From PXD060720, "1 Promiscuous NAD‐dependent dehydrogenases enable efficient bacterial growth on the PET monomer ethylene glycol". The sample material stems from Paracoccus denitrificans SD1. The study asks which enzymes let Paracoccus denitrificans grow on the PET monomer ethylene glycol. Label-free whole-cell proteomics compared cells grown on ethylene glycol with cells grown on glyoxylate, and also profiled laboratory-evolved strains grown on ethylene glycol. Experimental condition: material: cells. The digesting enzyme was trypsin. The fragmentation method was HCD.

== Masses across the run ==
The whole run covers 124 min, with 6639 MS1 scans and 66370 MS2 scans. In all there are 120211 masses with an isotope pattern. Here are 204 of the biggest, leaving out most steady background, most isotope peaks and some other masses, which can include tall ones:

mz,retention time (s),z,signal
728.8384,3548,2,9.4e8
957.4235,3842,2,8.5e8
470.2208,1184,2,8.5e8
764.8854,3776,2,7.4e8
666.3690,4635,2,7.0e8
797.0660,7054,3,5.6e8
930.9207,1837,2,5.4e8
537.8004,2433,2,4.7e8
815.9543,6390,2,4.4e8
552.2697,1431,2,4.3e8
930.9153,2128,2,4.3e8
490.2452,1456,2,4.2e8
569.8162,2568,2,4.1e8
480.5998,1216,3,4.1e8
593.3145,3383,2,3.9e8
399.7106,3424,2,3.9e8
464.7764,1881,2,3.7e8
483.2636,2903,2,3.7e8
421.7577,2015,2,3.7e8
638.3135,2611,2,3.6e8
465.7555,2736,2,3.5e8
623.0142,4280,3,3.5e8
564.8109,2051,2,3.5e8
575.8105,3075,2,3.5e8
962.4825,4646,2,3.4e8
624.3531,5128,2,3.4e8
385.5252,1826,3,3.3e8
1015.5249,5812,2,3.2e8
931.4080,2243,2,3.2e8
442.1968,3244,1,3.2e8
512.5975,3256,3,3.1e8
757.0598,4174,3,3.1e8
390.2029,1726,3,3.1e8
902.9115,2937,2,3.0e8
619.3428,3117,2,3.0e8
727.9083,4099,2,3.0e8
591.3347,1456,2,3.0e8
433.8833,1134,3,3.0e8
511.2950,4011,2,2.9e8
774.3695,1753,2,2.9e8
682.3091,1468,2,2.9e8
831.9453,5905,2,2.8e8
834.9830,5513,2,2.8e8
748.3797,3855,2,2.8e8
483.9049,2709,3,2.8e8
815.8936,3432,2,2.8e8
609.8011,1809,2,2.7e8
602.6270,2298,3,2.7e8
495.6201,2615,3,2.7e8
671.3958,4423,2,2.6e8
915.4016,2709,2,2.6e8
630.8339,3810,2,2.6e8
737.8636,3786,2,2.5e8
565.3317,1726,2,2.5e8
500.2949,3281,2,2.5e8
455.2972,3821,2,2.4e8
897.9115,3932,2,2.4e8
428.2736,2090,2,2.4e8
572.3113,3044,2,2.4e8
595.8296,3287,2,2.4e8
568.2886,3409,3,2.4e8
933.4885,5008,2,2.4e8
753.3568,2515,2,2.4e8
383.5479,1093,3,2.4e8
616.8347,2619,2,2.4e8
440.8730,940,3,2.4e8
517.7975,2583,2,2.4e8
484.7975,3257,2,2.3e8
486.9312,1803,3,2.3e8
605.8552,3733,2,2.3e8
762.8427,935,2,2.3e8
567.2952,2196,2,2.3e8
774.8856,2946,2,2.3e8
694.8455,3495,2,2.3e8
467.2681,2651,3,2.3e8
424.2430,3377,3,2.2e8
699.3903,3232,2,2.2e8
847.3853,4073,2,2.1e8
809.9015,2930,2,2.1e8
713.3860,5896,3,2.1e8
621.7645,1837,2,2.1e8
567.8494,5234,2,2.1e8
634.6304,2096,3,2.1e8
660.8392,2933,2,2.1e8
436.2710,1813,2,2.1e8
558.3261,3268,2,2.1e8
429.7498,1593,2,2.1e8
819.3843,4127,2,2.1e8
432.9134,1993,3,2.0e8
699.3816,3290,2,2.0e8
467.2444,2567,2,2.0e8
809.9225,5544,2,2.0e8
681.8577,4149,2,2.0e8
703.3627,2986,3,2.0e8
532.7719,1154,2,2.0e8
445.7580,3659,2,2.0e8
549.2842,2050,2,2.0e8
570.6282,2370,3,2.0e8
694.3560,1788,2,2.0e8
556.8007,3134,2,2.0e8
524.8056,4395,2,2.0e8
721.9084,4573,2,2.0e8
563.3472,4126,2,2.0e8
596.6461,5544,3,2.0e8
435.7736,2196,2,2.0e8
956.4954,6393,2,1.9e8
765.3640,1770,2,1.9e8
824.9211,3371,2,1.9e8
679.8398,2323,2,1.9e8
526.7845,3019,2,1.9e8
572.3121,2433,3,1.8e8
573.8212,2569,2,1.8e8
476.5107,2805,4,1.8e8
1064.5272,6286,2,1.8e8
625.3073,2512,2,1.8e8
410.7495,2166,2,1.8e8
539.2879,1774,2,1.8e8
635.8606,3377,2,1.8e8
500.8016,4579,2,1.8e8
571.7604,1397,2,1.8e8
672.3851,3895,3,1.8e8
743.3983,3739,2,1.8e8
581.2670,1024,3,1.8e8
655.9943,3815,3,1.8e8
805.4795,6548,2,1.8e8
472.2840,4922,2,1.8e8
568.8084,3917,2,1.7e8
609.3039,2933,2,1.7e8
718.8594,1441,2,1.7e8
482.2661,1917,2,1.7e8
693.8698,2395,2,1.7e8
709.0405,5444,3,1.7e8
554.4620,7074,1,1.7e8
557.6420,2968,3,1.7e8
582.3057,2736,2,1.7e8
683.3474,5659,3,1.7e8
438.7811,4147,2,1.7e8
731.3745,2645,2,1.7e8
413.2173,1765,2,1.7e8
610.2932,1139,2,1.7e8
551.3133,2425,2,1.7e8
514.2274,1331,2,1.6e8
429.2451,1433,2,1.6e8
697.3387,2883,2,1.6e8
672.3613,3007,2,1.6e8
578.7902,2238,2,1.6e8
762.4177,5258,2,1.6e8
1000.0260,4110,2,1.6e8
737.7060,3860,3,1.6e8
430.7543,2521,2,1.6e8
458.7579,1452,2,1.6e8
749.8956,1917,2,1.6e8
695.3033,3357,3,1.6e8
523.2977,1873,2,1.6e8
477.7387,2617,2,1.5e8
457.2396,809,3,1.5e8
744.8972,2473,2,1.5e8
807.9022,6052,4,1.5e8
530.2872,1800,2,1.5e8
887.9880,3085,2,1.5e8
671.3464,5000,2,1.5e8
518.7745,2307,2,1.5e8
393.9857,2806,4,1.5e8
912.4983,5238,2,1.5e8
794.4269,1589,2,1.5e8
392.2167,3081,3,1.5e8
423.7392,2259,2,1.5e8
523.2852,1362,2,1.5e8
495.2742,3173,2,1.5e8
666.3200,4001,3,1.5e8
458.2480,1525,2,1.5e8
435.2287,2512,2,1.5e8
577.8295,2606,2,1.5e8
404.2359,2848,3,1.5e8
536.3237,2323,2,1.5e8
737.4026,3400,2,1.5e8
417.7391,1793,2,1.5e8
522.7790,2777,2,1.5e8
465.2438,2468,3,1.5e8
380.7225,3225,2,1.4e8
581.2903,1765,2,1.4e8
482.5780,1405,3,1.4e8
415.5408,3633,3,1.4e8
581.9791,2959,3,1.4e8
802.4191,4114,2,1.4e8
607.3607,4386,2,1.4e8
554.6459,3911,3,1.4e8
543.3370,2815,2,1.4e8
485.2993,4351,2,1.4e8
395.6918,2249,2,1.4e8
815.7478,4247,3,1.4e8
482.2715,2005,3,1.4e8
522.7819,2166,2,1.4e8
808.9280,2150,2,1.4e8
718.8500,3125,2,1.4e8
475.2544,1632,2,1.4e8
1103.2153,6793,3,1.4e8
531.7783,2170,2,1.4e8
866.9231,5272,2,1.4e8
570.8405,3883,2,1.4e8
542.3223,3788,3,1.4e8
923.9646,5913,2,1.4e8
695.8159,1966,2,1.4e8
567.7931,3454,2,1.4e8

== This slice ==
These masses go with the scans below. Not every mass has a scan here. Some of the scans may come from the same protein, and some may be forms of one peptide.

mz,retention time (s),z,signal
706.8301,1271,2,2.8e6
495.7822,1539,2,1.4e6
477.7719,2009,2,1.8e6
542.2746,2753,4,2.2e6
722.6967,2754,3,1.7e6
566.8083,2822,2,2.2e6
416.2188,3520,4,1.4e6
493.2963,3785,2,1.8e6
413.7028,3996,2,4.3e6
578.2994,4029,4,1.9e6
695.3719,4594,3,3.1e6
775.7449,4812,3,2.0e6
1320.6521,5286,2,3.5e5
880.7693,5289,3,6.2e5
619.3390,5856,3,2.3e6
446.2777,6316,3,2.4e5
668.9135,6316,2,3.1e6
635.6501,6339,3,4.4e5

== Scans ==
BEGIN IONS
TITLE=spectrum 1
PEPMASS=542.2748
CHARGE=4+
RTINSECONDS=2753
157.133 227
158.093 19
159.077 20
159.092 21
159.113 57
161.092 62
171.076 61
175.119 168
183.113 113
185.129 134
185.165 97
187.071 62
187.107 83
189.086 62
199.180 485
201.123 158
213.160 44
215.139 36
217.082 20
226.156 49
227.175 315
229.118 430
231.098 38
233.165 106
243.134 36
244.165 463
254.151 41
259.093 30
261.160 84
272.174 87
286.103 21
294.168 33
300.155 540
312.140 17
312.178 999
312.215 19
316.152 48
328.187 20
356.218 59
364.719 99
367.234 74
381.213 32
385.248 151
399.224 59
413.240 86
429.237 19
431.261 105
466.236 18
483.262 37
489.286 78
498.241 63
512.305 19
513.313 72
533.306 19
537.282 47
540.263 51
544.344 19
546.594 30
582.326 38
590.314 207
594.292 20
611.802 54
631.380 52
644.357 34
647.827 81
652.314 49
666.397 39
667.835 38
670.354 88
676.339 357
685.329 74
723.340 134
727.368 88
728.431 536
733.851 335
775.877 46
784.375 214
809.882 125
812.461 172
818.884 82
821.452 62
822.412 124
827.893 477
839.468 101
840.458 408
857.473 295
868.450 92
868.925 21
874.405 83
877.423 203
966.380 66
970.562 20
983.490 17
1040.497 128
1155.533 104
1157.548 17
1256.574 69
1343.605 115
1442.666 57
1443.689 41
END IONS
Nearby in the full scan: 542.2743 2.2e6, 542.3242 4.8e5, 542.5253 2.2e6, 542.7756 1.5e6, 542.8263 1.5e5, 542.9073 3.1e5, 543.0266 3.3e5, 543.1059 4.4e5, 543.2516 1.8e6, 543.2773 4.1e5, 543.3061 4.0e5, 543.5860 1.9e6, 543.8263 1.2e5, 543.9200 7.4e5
Leading candidate: LDAIVSTDGDSDRPLLADHR [99%]
Peak identities:
y2+ 312.178
b3+ 300.155
internal LL-CO 199.180
y15++ 827.893
b2+ 229.118
y12++ 676.339
y13++ 733.851
internal LL 227.175
internal AI-CO 157.133
y14++ 784.375
y10++ 590.314
y16++ 877.423
y1+ 175.119
a2+ 201.123
internal AI 185.129
internal IV-CO 185.165
b4+ 413.240
internal VS 187.107
y15-H2O++ 818.884
y11++ 647.827
y8++ 489.286
y4+ 498.241
internal ST-CO 161.092
internal ST 189.086
internal DA 187.071
internal ST-H2O 171.076
internal DAIV 399.224
internal VS-CO 159.113
b14+ 1442.666
internal IV 213.160
y2-H2O+ 294.168
internal DA-CO 159.077
internal TD 217.082
y1-NH3+ 158.093
b5+ 512.305

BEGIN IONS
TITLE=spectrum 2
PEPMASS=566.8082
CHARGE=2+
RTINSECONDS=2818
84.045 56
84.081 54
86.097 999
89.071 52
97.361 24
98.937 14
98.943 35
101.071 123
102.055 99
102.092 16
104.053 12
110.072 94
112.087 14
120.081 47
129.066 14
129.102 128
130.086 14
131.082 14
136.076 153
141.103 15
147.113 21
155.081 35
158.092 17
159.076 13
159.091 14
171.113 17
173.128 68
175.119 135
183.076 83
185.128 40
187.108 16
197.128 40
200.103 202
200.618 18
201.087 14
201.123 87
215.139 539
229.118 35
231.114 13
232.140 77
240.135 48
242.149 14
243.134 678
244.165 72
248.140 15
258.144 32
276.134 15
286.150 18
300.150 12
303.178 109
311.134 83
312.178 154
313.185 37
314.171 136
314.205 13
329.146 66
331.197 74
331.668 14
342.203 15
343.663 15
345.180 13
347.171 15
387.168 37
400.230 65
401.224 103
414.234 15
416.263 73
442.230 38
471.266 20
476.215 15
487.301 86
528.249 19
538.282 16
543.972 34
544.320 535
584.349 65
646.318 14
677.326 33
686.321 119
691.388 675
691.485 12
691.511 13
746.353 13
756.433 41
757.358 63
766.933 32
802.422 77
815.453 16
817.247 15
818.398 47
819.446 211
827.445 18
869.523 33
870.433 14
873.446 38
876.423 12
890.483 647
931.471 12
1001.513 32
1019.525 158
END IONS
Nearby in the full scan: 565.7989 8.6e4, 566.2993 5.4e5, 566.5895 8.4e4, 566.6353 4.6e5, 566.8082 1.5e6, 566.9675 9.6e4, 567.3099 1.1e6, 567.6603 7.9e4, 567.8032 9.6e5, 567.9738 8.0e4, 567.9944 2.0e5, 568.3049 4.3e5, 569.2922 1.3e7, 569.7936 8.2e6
Leading candidate: IEAQFGALAGR [99%]
Peak identities:
imm. L/I 86.097
b2+ 243.134
y7+ 691.388
y9+ 890.483
a2+ 215.139
y6+ 544.320
y8+ 819.446
internal AQ 200.103
y10+ 1019.525
b3+ 314.171
y1+ 175.119
imm. Q 101.071
y3+ 303.178
imm. E 102.055
y5+ 487.301
internal EAQ-H2O 311.134
internal EA-H2O 183.076
y2+ 232.140
y8-NH3+ 802.422
y4+ 416.263
internal EAQ 329.146
imm. E-H2O 84.045
imm. F 120.081
internal AL 185.128
b4+ 442.230
internal GALA 313.185
y10-H2O+ 1001.513
y3-NH3+ 286.150
y1-NH3+ 158.092
internal EAQF 476.215
internal QF 276.134
internal QF-CO 248.140
internal AQF 347.171
a4+ 414.234
imm. R-NH3 112.087
internal GAL 242.149
internal GA 129.066
b6+ 646.318
internal EA 201.087
Probable co-eluting peptide: EKLEVVELASATDHR, 3+, precursor 566.30. Ions: b2+ 258.144, y2+ 312.178, y4+ 528.249, y6+ 686.321, y7+ 757.358, b7+ 827.445

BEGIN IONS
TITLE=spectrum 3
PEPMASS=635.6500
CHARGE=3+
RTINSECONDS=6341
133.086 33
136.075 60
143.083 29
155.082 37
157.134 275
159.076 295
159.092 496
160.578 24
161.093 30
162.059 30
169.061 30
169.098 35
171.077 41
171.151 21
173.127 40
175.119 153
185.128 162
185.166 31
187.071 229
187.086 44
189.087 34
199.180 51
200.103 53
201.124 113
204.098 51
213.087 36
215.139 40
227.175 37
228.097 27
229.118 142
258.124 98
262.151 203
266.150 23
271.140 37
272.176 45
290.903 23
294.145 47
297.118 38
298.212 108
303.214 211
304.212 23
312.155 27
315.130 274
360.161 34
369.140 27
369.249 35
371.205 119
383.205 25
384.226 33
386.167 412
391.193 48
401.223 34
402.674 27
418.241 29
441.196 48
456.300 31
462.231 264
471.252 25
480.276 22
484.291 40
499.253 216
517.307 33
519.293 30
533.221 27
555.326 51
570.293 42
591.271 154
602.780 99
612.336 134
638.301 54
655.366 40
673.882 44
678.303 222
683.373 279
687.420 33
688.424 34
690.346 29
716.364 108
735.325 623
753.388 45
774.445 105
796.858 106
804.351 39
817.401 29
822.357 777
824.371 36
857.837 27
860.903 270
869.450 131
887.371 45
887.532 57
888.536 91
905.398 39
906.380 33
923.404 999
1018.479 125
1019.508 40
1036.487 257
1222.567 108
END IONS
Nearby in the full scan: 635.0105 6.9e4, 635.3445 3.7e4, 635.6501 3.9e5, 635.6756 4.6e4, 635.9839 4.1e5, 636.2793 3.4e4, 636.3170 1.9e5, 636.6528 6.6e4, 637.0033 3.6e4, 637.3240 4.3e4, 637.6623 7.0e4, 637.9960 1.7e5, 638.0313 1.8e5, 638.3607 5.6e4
Leading candidate: DAQAILAWLTSGSEAESR [99%]
Peak identities:
y9+ 923.404
y8+ 822.357
y7+ 735.325
imm. W 159.092
b4+ 386.167
a2+ 159.076
b7+ 683.373
internal AI-CO 157.134
b3+ 315.130
y4+ 462.231
y10+ 1036.487
b2+ 187.071
y6+ 678.303
b5+ 499.253
y2+ 262.151
internal AI 185.128
y5+ 591.271
y1+ 175.119
b6+ 612.336
b8+ 869.450
y10-H2O+ 1018.479
internal LAW 371.205
y11+ 1222.567
internal AIL 298.212
y11-H2O++ 602.780
internal AW 258.124
y12-H2O++ 638.301
internal AQ 200.103
internal IL-CO 199.180
y3+ 391.193
internal TS-H2O 171.077
internal ILAW 484.291
internal LT 215.139
y8-H2O+ 804.351
y9-H2O+ 905.398
b3-H2O+ 297.118
internal AQA 271.140
internal IL 227.175
internal AILA 369.249
internal TS 189.087
internal AQAI 384.226
y9-NH3+ 906.380
internal TS-CO 161.093
b2-H2O+ 169.061
b4-NH3+ 369.140
y8-H2O++ 402.674
a5+ 471.252

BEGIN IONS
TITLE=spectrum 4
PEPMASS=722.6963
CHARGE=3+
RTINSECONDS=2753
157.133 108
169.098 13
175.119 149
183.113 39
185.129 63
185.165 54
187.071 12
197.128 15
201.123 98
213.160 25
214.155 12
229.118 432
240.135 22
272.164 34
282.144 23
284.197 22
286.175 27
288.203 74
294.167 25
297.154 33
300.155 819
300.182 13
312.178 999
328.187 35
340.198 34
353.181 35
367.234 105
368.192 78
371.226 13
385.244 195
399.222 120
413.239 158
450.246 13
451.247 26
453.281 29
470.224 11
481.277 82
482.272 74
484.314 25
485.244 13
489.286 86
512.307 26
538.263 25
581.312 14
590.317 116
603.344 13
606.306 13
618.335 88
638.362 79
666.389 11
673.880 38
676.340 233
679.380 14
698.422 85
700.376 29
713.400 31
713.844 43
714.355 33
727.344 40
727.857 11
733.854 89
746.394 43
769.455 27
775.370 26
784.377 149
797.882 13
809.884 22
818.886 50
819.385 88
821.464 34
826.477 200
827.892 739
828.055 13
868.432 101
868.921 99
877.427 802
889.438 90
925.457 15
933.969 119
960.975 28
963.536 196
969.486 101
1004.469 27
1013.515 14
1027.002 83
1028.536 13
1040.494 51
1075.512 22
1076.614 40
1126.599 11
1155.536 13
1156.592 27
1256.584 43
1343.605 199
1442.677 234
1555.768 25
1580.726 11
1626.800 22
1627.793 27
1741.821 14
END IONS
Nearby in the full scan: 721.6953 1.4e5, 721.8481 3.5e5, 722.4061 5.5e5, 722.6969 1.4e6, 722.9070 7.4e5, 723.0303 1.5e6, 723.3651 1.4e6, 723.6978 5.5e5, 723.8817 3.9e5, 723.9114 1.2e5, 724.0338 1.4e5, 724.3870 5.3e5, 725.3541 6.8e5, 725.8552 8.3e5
Same neutral mass as scan 1, in a different charge state and at about the same time. Shared peaks include that scan's y2+, y8++, y10++, y12++, y13++, y14++, y15++ and y16++.
Leading candidate: LDAIVSTDGDSDRPLLADHR [99%]
Peak identities:
y2+ 312.178
b3+ 300.155
y16++ 877.427
y15++ 827.892
b2+ 229.118
b14+ 1442.677
y12++ 676.340
a4+ 385.244
b4+ 413.239
y14++ 784.377
y1+ 175.119
internal DAIV 399.222
y17++ 933.969
y10++ 590.317
internal AI-CO 157.133
y18++ 969.486
y16-NH3++ 868.921
a2+ 201.123
y13++ 733.854
y15-NH3++ 819.385
y8++ 489.286
y19++ 1027.002
internal DRPL 482.272
internal AI 185.129
internal IV-CO 185.165
y15-H2O++ 818.886
y7+ 821.464
a3+ 272.164
y18-NH3++ 960.975
b5+ 512.307
y14-H2O++ 775.370
b15+ 1555.768
internal IV 213.160
a5+ 484.314
y2-H2O+ 294.167
b3-H2O+ 282.144
internal AIV 284.197
y17-NH3++ 925.457
y10-H2O++ 581.312
internal AIVS 371.226
internal DA 187.071

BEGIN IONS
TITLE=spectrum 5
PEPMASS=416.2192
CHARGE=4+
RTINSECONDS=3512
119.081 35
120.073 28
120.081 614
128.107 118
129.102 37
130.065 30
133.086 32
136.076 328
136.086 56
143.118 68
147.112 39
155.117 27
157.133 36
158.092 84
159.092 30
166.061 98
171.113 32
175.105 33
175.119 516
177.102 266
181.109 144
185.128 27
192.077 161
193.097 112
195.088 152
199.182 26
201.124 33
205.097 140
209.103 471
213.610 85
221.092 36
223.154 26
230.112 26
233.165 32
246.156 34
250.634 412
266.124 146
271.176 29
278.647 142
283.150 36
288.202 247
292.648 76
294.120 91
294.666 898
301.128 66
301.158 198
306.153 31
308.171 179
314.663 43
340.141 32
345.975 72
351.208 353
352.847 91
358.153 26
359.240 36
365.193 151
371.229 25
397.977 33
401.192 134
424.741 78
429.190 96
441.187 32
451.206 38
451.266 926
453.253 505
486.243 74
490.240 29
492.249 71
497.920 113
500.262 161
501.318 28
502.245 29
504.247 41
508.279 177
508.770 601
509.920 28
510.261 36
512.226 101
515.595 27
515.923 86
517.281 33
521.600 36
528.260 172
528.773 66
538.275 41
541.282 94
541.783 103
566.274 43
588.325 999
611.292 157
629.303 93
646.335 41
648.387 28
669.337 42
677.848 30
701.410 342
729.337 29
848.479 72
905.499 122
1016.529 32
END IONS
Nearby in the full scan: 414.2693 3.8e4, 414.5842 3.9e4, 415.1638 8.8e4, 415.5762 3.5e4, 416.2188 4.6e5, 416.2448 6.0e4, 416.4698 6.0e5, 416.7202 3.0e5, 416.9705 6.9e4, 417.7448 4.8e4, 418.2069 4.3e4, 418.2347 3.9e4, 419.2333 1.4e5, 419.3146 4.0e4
Leading candidate: VAHGYTQGFLHYLR [99%]
Peak identities:
y4+ 588.325
y3+ 451.266
y4++ 294.666
imm. F 120.081
y8-NH3++ 508.770
y1+ 175.119
y7++ 453.253
internal AH 209.103
y5++ 351.208
y5+ 701.410
imm. Y 136.076
internal GF-CO 177.102
y2+ 288.202
b3+ 308.171
b5+ 528.260
a5+ 500.262
b6-H2O+ 611.292
internal HG 195.088
b4+ 365.193
internal AHG 266.124
internal AH-CO 181.109
internal GF 205.097
y7+ 905.499
y12+++ 497.920
internal GY-CO 193.097
internal AHGY 429.190
b6+ 629.303
y1-NH3+ 158.092
y6++ 424.741
y6+ 848.479
a2+ 143.118
internal HY 301.128
y11-NH3++ 669.337
internal GY 221.092
y13+++ 521.600
y8++ 517.281
b2+ 171.113
y8-NH3+ 1016.529
b6-H2O++ 306.153
y11++ 677.848
y2-NH3+ 271.176
internal TQ 230.112
internal HGY 358.153

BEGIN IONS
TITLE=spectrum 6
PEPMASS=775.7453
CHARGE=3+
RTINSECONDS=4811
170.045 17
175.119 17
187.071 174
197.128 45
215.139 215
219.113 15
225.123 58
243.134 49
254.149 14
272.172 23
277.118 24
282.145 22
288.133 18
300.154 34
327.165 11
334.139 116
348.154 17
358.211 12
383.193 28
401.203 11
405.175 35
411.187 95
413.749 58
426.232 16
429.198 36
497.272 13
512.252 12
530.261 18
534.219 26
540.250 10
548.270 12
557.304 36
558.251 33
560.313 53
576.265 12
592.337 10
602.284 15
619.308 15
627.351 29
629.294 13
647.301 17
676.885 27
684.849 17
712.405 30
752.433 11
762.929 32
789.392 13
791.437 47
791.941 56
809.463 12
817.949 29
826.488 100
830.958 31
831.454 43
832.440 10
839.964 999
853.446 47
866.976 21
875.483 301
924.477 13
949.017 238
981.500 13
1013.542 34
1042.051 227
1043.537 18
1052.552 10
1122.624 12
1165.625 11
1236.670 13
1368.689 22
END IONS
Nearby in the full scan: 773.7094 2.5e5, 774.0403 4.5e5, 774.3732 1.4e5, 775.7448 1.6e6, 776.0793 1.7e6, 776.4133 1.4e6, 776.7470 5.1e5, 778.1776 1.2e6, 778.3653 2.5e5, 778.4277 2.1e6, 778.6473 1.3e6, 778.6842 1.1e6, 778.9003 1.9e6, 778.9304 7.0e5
Leading candidate: EIGEFAPGTAVALAGDLRPSTPR [99%]
Peak identities:
y17++ 839.964
y18++ 875.483
y19++ 949.017
y21++ 1042.051
a2+ 215.139
internal GE 187.071
internal GEF 334.139
y7+ 826.488
b4-H2O+ 411.187
y7++ 413.749
b2-H2O+ 225.123
y16++ isotope 791.941
b2+ 243.134
y16++ 791.437
y17-NH3++ 831.454
b4+ 429.198
y5+ 557.304
internal GEFA 405.175
y20++ 1013.542
b3+ 300.154
b5-H2O+ 558.251
y15++ 762.929
y17-H2O++ 830.958
y14++ 712.405
y12++ 627.351
internal PSTP 383.193
y13++ 676.885
internal EF 277.118
y2+ 272.172
b3-H2O+ 282.145
y18-NH3++ 866.976
b6+ 647.301
internal EFA 348.154
y1+ 175.119
internal PGTAV 426.232
internal FA 219.113
a6+ 619.308
b6-H2O+ 629.294
internal PGTAVA 497.272
y12-NH3+ 1236.670
y7-NH3+ 809.463
b5+ 576.265
a5+ 548.270
y11-NH3+ 1165.625
a4+ 401.203
internal APGT 327.165
y10-NH3+ 1052.552

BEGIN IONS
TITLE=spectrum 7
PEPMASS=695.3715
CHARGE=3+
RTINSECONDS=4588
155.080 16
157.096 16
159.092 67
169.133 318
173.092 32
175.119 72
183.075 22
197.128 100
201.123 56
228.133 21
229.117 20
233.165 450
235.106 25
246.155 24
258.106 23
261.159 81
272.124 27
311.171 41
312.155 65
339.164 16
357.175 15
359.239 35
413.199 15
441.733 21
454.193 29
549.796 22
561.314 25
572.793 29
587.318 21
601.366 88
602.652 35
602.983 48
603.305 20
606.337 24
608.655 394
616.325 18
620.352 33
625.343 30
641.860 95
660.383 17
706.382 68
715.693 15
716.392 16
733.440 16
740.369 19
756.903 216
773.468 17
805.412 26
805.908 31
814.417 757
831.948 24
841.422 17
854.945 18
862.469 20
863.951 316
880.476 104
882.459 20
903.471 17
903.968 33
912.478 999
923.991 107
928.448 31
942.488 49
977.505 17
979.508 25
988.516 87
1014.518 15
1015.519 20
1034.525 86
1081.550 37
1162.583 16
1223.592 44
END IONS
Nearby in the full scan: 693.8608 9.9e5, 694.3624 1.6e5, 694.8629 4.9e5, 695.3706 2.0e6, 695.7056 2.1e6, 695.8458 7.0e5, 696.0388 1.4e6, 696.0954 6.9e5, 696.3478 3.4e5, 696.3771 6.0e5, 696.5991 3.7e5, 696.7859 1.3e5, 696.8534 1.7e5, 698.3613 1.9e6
Leading candidate: FIPVDTEALRPEDIELAR [99%]
Peak identities:
y16++ 912.478
y14++ 814.417
a2+ 233.165
y16+++ 608.655
internal PV-CO 169.133
y15++ 863.951
y13++ 756.903
internal PV 197.128
y11++ 641.860
y5+ 601.366
b2+ 261.159
y1+ 175.119
y12++ 706.382
internal PVD 312.155
internal DI-CO 201.123
y8+ 942.488
y3+ 359.239
y16-NH3++ 903.968
y14-NH3++ 805.908
y14-H2O++ 805.412
y2+ 246.155
y10++ 606.337
y9++ 549.796
internal DI 229.117
y15-H2O++ 854.945
y16-H2O++ 903.471
y6+ 716.392
internal PVDT 413.199

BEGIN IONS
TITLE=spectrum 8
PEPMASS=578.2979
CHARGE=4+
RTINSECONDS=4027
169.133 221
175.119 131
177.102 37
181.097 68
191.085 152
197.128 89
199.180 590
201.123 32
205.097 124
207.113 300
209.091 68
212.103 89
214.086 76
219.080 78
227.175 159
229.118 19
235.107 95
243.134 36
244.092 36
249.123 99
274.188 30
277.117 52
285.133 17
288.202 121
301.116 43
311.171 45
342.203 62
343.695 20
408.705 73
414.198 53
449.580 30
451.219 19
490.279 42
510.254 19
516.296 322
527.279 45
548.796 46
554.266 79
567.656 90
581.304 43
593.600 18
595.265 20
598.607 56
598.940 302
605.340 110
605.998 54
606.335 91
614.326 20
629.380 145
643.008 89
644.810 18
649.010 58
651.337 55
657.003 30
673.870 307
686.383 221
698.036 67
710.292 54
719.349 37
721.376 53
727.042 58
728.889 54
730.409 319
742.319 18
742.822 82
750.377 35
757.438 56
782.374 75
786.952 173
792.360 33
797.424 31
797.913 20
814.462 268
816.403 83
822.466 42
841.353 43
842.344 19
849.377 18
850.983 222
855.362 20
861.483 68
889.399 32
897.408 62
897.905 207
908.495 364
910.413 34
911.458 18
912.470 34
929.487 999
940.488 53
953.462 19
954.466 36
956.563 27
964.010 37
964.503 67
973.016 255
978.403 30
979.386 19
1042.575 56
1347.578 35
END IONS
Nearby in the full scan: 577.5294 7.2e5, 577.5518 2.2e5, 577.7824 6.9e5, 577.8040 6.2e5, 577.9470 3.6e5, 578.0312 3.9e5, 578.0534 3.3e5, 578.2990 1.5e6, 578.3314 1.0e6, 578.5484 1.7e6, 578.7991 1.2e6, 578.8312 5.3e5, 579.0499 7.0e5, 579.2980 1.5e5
Leading candidate: MSFEDGAIIHLRPSGNAPELR [99%]
Peak identities:
y17++ 908.495
y13++ 730.409
y12++ 673.870
y18++ 973.016
y16++ 850.983
y14++ 786.952
a2+ 191.085
y1+ 175.119
y2+ 288.202
y11++ 605.340
y17+++ isotope 606.335
y16+++ 567.656
b2+ 219.080
y18-NH3++ 964.503
y19+++ 698.036
y18+++ 649.010
y20+++ 727.042
y17+++ 605.998
y9+ 940.488
y10++ 548.796
y15++ 822.466
y18-H2O++ 964.010
internal DGA 244.092
y12+++ 449.580
Probable co-eluting peptide: FGLPVPNVHYDDHPNDIAMR, 4+, precursor 577.53. Ions: b2+ 205.097, y4+ 490.279, y6+ 719.349, y7+ 816.403, y8+ 953.462

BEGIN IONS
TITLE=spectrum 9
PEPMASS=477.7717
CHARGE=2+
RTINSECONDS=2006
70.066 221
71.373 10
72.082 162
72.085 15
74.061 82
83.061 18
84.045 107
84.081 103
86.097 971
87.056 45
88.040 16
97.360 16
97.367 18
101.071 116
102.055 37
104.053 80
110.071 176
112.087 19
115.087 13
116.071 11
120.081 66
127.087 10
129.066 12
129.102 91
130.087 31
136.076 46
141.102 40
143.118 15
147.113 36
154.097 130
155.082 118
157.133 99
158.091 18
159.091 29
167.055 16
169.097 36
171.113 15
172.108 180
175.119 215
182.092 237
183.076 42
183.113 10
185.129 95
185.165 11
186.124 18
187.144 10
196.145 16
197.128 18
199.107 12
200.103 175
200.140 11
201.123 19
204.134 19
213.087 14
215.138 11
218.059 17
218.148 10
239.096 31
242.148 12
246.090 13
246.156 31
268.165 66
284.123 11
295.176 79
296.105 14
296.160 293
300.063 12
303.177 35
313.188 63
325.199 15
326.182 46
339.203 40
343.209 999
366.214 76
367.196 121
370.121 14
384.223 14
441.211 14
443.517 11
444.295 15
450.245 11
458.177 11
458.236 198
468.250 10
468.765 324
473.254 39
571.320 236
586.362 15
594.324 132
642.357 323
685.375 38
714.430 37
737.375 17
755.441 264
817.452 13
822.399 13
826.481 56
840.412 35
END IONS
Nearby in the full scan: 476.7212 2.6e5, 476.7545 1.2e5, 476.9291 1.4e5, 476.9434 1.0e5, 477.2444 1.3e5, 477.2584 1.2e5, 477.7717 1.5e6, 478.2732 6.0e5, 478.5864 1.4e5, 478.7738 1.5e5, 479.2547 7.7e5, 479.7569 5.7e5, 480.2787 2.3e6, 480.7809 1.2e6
Leading candidate: QALALDPAR [99%]
Peak identities:
y3+ 343.209
imm. L/I 86.097
precursor-H2O++ 468.765
y6+ 642.357
b3-NH3+ 296.160
y7+ 755.441
b2-H2O+ 182.092
y5+ 571.320
imm. P 70.066
y1+ 175.119
y4+ 458.236
a2+ 172.108
b2+ 200.103
b6-H2O+ 594.324
b4-NH3+ 367.196
a1+ 101.071
imm. Q-NH3 84.045
internal AL-CO 157.133
internal AL 185.129
b3-H2O+ 295.176
b4-H2O+ 366.214
b3+ 313.188
y8+ 826.481
y3-NH3+ 326.182
b2-NH3+ 183.076
internal PA-CO 141.102
internal PA 169.097
y2+ 246.156
imm. R-NH3 112.087
y1-NH3+ 158.091
imm. D 88.040
y3-H2O+ 325.199
internal DP 213.087
y4-NH3+ 441.211
b4+ 384.223
internal DPA 284.123

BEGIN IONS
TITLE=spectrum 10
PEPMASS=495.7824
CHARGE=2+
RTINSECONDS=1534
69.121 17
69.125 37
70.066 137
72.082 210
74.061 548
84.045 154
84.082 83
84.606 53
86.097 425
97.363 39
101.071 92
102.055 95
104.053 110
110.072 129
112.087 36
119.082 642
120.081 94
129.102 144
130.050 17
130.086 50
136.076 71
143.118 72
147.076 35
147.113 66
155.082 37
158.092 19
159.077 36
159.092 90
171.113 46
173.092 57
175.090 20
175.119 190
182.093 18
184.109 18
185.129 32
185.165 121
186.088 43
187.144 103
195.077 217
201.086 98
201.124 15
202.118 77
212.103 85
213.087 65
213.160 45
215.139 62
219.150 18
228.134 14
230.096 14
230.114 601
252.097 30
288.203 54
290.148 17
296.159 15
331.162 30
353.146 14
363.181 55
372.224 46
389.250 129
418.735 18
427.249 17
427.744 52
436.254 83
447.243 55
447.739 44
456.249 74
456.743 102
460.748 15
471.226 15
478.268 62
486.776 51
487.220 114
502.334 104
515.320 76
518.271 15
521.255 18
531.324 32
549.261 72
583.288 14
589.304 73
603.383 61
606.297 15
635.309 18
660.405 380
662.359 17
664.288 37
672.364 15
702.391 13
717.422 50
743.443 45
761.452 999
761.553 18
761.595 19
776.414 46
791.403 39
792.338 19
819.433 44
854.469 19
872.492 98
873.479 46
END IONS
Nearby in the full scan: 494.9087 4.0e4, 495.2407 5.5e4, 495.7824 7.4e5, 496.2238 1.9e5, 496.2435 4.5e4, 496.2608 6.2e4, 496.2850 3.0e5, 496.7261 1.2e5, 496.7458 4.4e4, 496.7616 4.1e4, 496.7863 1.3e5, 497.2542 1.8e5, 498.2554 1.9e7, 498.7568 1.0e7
Leading candidate: TQTGTLTIR [99%]
Peak identities:
y7+ 761.452
b2+ 230.114
a1+ 74.061
imm. L/I 86.097
y6+ 660.405
y1+ 175.119
imm. Q-NH3 84.045
y3+ 389.250
y4+ 502.334
internal TL-CO 187.144
imm. Q 101.071
b2-H2O+ 212.103
y8-H2O++ 436.254
a2+ 202.118
b2-NH3+ 213.087
internal TL 215.139
y5+ 603.383
y2+ 288.203
precursor-H2O++ 486.776
y3-NH3+ 372.224
y7-H2O+ 743.443
internal TG 159.077
imm. R-NH3 112.087
b3+ 331.162
y1-NH3+ 158.092

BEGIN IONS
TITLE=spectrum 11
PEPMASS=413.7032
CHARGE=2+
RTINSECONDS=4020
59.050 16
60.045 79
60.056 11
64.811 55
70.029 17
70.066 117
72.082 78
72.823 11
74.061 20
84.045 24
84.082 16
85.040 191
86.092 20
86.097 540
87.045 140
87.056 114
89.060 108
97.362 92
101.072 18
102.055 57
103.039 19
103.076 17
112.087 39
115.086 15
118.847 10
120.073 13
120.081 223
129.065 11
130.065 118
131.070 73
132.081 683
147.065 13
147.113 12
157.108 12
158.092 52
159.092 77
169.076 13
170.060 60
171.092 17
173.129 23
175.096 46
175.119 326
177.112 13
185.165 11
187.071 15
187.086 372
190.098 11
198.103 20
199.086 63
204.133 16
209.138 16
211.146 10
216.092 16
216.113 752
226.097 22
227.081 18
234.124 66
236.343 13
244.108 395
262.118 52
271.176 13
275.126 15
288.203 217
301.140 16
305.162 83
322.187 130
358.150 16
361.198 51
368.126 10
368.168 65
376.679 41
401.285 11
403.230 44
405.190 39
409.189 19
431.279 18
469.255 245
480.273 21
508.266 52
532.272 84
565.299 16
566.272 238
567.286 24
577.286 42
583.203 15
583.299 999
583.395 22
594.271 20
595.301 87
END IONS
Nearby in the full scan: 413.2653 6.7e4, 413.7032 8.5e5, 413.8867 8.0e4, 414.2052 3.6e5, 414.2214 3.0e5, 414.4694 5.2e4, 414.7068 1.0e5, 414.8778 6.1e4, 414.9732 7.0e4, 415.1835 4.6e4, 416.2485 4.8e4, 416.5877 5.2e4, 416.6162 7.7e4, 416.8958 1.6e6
Leading candidate: unknown

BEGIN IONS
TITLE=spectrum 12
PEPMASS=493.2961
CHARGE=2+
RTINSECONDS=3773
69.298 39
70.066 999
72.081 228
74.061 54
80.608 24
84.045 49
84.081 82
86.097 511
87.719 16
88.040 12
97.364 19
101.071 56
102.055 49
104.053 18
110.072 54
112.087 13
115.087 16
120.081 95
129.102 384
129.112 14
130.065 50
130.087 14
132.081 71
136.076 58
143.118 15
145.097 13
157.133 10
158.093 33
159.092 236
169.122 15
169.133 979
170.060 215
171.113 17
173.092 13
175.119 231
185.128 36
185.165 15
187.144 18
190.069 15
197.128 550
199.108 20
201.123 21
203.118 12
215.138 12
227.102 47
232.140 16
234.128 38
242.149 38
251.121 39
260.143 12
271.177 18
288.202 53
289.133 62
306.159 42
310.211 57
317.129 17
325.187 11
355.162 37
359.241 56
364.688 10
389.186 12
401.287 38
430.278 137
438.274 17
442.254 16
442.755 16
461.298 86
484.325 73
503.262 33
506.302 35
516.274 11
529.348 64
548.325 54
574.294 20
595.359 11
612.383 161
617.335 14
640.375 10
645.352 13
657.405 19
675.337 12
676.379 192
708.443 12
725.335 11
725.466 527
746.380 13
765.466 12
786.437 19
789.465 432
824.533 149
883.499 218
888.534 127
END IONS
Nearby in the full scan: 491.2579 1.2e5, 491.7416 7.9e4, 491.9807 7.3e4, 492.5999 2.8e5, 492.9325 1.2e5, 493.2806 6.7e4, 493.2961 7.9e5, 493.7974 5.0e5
Leading candidate: PVLQM[Oxidation]ILR [90%]
Peak identities:
imm. P 70.066
a2+ 169.133
b2+ 197.128
y6-CH4SO+ 725.466
imm. L/I 86.097
y6+ 789.465
y1+ 175.119
imm. V 72.081
y5+ 676.379
y5-CH4SO+ 612.383
y7-CH4SO+ 824.533
y7+ 888.534
precursor-CH4SO++ 461.298
y4-CH4SO+ 484.325
b3+ 310.211
imm. Q 101.071
y4+ 548.325
y2+ 288.202
imm. Q-NH3 84.045
internal LQ 242.149
y3+ 401.287
y1-NH3+ 158.093
imm. M 104.053
y2-NH3+ 271.177
b4+ 438.274
imm. R 129.112
imm. R-NH3 112.087
internal LQM[Oxidation] 389.186

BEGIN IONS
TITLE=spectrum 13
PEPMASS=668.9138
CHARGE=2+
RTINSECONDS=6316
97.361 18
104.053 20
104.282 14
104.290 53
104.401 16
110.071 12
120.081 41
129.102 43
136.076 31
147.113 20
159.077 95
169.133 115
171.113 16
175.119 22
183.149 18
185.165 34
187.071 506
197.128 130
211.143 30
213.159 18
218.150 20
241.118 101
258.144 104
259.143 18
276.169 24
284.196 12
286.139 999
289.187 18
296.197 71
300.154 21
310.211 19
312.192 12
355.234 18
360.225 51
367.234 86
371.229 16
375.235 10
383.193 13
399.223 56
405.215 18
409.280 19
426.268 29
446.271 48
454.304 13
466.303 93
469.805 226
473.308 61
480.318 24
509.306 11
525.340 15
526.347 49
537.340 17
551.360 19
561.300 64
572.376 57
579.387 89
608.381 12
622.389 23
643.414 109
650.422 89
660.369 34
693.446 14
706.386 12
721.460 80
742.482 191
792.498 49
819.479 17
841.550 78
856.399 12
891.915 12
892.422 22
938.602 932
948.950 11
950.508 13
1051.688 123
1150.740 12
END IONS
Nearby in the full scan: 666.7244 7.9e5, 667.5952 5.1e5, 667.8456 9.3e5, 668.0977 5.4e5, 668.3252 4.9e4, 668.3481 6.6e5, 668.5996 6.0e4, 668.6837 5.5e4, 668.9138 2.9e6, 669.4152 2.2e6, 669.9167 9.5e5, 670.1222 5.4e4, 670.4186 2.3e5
Leading candidate: DAVLPVVAVLAAAK [99%]
Peak identities:
b3+ 286.139
y10+ 938.602
b2+ 187.071
y10++ 469.805
y8+ 742.482
internal PV 197.128
y11+ 1051.688
internal PV-CO 169.133
y7+ 643.414
a3+ 258.144
a2+ 159.077
internal PVVAV 466.303
internal PVVAVL 579.387
internal PVVA 367.234
y9+ 841.550
internal PVV 296.197
y5+ 473.308
y6+ 572.376
b4+ 399.223
y4+ 360.225
y11++ 526.347
y1-H2O+ 129.102
internal VL-CO 185.165
internal LP 211.143
y1+ 147.113
y2+ 218.150
internal VLPV 409.280
internal VLP 310.211
y3+ 289.187
internal VL 213.159
internal AVLA 355.234
internal LP-CO 183.149
internal AV 171.113
a4+ 371.229
internal AVL 284.196
Probable co-eluting peptide: FKEPVGTFGGYAHDGFALLVDAVTR, 4+, precursor 667.60. Ions: y1+ 175.119, b2+ 276.169, y3+ 375.235, b3+ 405.215, y4+ 446.271, y5+ 561.300, y6+ 660.369

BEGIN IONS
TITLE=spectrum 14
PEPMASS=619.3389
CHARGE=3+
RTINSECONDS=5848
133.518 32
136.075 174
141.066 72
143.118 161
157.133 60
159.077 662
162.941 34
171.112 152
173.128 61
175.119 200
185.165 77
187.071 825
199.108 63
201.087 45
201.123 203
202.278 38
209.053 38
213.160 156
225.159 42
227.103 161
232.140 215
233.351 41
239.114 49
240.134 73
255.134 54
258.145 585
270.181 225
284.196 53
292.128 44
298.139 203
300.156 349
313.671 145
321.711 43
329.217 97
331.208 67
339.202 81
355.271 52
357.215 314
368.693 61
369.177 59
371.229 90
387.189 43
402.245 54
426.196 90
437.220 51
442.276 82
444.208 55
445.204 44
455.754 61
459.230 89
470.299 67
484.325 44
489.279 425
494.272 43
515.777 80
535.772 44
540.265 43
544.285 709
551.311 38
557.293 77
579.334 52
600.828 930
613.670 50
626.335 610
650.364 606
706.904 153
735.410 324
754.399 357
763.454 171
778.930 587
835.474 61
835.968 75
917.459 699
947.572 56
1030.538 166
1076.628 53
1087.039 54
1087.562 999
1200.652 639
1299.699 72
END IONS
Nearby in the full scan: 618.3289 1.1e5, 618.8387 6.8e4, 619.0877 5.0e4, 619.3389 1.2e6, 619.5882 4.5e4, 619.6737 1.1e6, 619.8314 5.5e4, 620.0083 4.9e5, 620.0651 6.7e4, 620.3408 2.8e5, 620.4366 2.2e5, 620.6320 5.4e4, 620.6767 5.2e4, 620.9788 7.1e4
Leading candidate: DALSGLVLGLYQHSAVGR [99%]
Peak identities:
y10+ 1087.562
y11++ 600.828
b2+ 187.071
y10++ 544.285
y8+ 917.459
a2+ 159.077
y11+ 1200.652
y6+ 626.335
y12++ 650.364
y15++ 778.930
internal LSG 258.145
y5+ 489.279
y7+ 754.399
b3+ 300.156
y14++ 735.410
internal SGLV 357.215
internal GLV 270.181
y2+ 232.140
internal LS 201.123
y1+ 175.119
imm. Y 136.075
y9+ 1030.538
internal GL-CO 143.118
internal LV 213.160
y13++ 706.904
internal GL 171.112
y6++ 313.671
b5-H2O+ 426.196
internal LSGL 371.229
y8++ 459.230
y9++ 515.777
internal LV-CO 185.165
b6+ 557.293
internal LSG-H2O 240.134
y12+ 1299.699
y3+ 331.208
y7-H2O++ 368.693
y16++ 835.474
internal LS-CO 173.128
b4-H2O+ 369.177
b5+ 444.208
y4+ 402.245
internal LGL 284.196
precursor-NH3+++ 613.670
internal YQ 292.128
y10-NH3++ 535.772
b4+ 387.189

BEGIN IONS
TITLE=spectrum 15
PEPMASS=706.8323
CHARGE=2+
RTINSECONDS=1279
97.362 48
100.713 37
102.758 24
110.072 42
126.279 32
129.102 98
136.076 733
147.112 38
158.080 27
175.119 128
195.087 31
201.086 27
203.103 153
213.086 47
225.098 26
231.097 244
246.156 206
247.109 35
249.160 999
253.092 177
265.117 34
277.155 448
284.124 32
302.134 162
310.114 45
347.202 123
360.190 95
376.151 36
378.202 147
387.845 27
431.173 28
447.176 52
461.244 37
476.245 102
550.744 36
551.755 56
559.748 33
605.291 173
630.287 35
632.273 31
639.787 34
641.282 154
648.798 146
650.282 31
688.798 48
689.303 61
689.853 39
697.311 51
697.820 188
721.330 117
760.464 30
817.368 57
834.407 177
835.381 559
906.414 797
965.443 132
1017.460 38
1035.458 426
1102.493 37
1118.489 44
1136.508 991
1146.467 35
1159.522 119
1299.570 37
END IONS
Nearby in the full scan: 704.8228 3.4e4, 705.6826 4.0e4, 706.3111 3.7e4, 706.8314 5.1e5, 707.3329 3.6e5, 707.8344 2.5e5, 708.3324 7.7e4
Leading candidate: LYTEAETEETAR [99%]
Peak identities:
a2+ 249.160
y10+ 1136.508
y8+ 906.414
imm. Y 136.076
y7+ 835.381
b2+ 277.155
y9+ 1035.458
internal TE 231.097
y2+ 246.156
precursor-H2O++ 697.820
y5+ 605.291
internal TEA 302.134
y11-H2O++ 641.282
internal TE-CO 203.103
b3+ 378.202
y1+ 175.119
y3+ 347.202
y4+ 476.245
b3-H2O+ 360.190
y7-H2O+ 817.368
internal TE-H2O 213.086
y10-H2O+ 1118.489
y11+ 1299.570
internal YT-H2O 247.109
internal YT 265.117
y10-H2O++ 559.748
internal TEA-H2O 284.124
y11++ 650.282
internal EA 201.086

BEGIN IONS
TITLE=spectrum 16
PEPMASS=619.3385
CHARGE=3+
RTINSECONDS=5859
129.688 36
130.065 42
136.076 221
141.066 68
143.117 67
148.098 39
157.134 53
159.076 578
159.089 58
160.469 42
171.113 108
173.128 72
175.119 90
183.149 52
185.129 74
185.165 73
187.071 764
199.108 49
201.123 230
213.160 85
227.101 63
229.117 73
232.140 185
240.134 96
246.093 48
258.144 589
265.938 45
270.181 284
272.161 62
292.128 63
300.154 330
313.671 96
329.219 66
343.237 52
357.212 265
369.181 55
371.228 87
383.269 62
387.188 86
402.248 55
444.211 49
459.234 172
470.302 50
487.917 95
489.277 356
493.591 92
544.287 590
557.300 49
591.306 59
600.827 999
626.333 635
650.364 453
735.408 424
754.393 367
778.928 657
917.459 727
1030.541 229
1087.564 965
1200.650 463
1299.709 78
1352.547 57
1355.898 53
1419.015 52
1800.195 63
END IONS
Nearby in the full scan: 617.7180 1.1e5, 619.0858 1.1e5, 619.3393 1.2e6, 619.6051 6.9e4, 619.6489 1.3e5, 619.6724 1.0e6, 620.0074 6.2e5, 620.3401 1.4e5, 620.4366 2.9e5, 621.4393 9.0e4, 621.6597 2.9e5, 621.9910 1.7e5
The same precursor as scan 14 and at about the same time. The peaks in common include scan 14's y10+, y10++, y11+, y11++, y12+, y12++, y14++ and y15++.
Leading candidate: DALSGLVLGLYQHSAVGR [99%]
Peak identities:
y11++ 600.827
y10+ 1087.564
b2+ 187.071
y8+ 917.459
y15++ 778.928
y6+ 626.333
y10++ 544.287
internal LSG 258.144
a2+ 159.076
y11+ 1200.650
y12++ 650.364
y14++ 735.408
y7+ 754.393
y5+ 489.277
b3+ 300.154
internal GLV 270.181
internal SGLV 357.212
internal LS 201.123
y9+ 1030.541
imm. Y 136.076
y2+ 232.140
y8++ 459.234
internal GL 171.113
internal LSG-H2O 240.134
y6++ 313.671
y1+ 175.119
internal LSGL 371.228
b4+ 387.188
internal LV 213.160
y12+ 1299.709
internal AL 185.129
internal LV-CO 185.165
internal LS-CO 173.128
internal GL-CO 143.117
internal YQ 292.128
a3+ 272.161
b4-H2O+ 369.181
y4+ 402.248
internal AL-CO 157.134
b6+ 557.300
b5+ 444.211

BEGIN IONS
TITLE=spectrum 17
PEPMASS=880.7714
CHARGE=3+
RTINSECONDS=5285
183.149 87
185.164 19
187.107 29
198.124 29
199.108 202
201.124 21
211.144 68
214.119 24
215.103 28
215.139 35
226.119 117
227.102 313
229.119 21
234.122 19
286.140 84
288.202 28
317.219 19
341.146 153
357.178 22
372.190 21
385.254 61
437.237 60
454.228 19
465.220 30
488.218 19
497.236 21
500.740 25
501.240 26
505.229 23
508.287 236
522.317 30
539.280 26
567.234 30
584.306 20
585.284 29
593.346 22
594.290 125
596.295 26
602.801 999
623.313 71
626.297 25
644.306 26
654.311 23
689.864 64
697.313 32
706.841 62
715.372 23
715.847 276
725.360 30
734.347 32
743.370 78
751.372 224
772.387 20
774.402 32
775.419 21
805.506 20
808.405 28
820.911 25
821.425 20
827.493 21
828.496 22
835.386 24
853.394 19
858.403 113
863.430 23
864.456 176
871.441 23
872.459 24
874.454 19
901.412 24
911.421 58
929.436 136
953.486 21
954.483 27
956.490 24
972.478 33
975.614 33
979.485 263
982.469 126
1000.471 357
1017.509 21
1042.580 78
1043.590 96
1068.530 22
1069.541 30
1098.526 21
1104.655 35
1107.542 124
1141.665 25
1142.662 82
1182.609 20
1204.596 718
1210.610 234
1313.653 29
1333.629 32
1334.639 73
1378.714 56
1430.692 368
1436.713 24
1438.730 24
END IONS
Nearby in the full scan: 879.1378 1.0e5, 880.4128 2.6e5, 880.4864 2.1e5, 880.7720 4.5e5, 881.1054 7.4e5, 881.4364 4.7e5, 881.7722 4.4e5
Leading candidate: FGPDGGLVDAAPLPEPQDIQDGYLR [99%]
Peak identities:
y10++ 602.801
y10+ 1204.596
y12+ 1430.692
b11+ 1000.471
internal PE 227.102
y12++ 715.847
y8+ 979.485
y4+ 508.287
b13+ 1210.610
y6+ 751.372
internal PE-CO 199.108
y7+ 864.456
internal PQD 341.146
b10+ 929.436
b11-H2O+ 982.469
y10-NH3++ 594.290
y9+ 1107.542
internal PQ 226.119
b9+ 858.403
internal PL-CO 183.149
b8+ 743.370
y5+ 623.313
internal PL 211.144
y12-H2O++ 706.841
internal PLPE 437.237
b10-H2O+ 911.421
a11+ 972.478
y6-NH3+ 734.347
internal PQDIQD 697.313
y11+ 1333.629
b8-H2O+ 725.360
internal PQ-CO 198.124
y2+ 288.202
b7+ 644.306
internal PDGGLV 539.280
y14++ 820.911
b7-H2O+ 626.297
b15+ 1436.713
a8+ 715.372
internal DI-CO 201.124
internal DI 229.119
y13++ 772.387
a13+ 1182.609
internal PQDI 454.228
Probable co-eluting peptide: DVAAADLEGLVLAHPLR, 2+, precursor 880.49. Ions: b2+ 215.103, b3+ 286.140, b4+ 357.178, y3+ 385.254, y4+ 522.317, y7+ 805.506, y9+ 975.614, y10+ 1104.655

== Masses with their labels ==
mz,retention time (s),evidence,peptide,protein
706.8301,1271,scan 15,LYTEAETEETAR,Phosphoglucomutase/phosphomannomutase alpha/beta/alpha domain I (A1BBJ1)
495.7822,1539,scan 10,TQTGTLTIR,Phosphoglucomutase/phosphomannomutase alpha/beta/alpha domain I (A1BBJ1)
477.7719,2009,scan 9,QALALDPAR,Phosphoglucomutase/phosphomannomutase alpha/beta/alpha domain I (A1BBJ1)
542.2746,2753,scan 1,LDAIVSTDGDSDRPLLADHR,Phosphoglucomutase/phosphomannomutase alpha/beta/alpha domain I (A1BBJ1)
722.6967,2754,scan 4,LDAIVSTDGDSDRPLLADHR,Phosphoglucomutase/phosphomannomutase alpha/beta/alpha domain I (A1BBJ1)
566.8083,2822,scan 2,IEAQFGALAGR,Phosphoglucomutase/phosphomannomutase alpha/beta/alpha domain I (A1BBJ1)
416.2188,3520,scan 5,VAHGYTQGFLHYLR,Phosphoglucomutase/phosphomannomutase alpha/beta/alpha domain I (A1BBJ1)
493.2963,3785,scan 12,PVLQM[Oxidation]ILR,rpsI
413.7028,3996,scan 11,unlabelled,-
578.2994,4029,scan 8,MSFEDGAIIHLRPSGNAPELR,Phosphoglucomutase/phosphomannomutase alpha/beta/alpha domain I (A1BBJ1)
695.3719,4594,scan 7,FIPVDTEALRPEDIELAR,Phosphoglucomutase/phosphomannomutase alpha/beta/alpha domain I (A1BBJ1)
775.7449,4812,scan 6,EIGEFAPGTAVALAGDLRPSTPR,Phosphoglucomutase/phosphomannomutase alpha/beta/alpha domain I (A1BBJ1)
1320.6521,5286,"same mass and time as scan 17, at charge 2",FGPDGGLVDAAPLPEPQDIQDGYLR,Phosphoglucomutase/phosphomannomutase alpha/beta/alpha domain I (A1BBJ1)
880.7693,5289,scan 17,FGPDGGLVDAAPLPEPQDIQDGYLR,Phosphoglucomutase/phosphomannomutase alpha/beta/alpha domain I (A1BBJ1)
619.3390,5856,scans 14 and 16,DALSGLVLGLYQHSAVGR,Phosphoglucomutase/phosphomannomutase alpha/beta/alpha domain I (A1BBJ1)
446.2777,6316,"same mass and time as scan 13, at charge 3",DAVLPVVAVLAAAK,Phosphoglucomutase/phosphomannomutase alpha/beta/alpha domain I (A1BBJ1)
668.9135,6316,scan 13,DAVLPVVAVLAAAK,Phosphoglucomutase/phosphomannomutase alpha/beta/alpha domain I (A1BBJ1)
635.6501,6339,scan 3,DAQAILAWLTSGSEAESR,Phosphoglucomutase/phosphomannomutase alpha/beta/alpha domain I (A1BBJ1)

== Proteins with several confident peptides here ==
- Scans 1, 2, 3, 4, 5, 6, 7, 8, 9, 10, 13, 14, 15, 16 and 17: 13 peptides of Phosphoglucomutase/phosphomannomutase alpha/beta/alpha domain I (Pden_4824, A1BBJ1). These scans cover residues 2-10, 36-72, 145-178, 187-204, 227-244, 252-271, 366-379, 407-424, 427-437 and 449-481 of its 499 residues.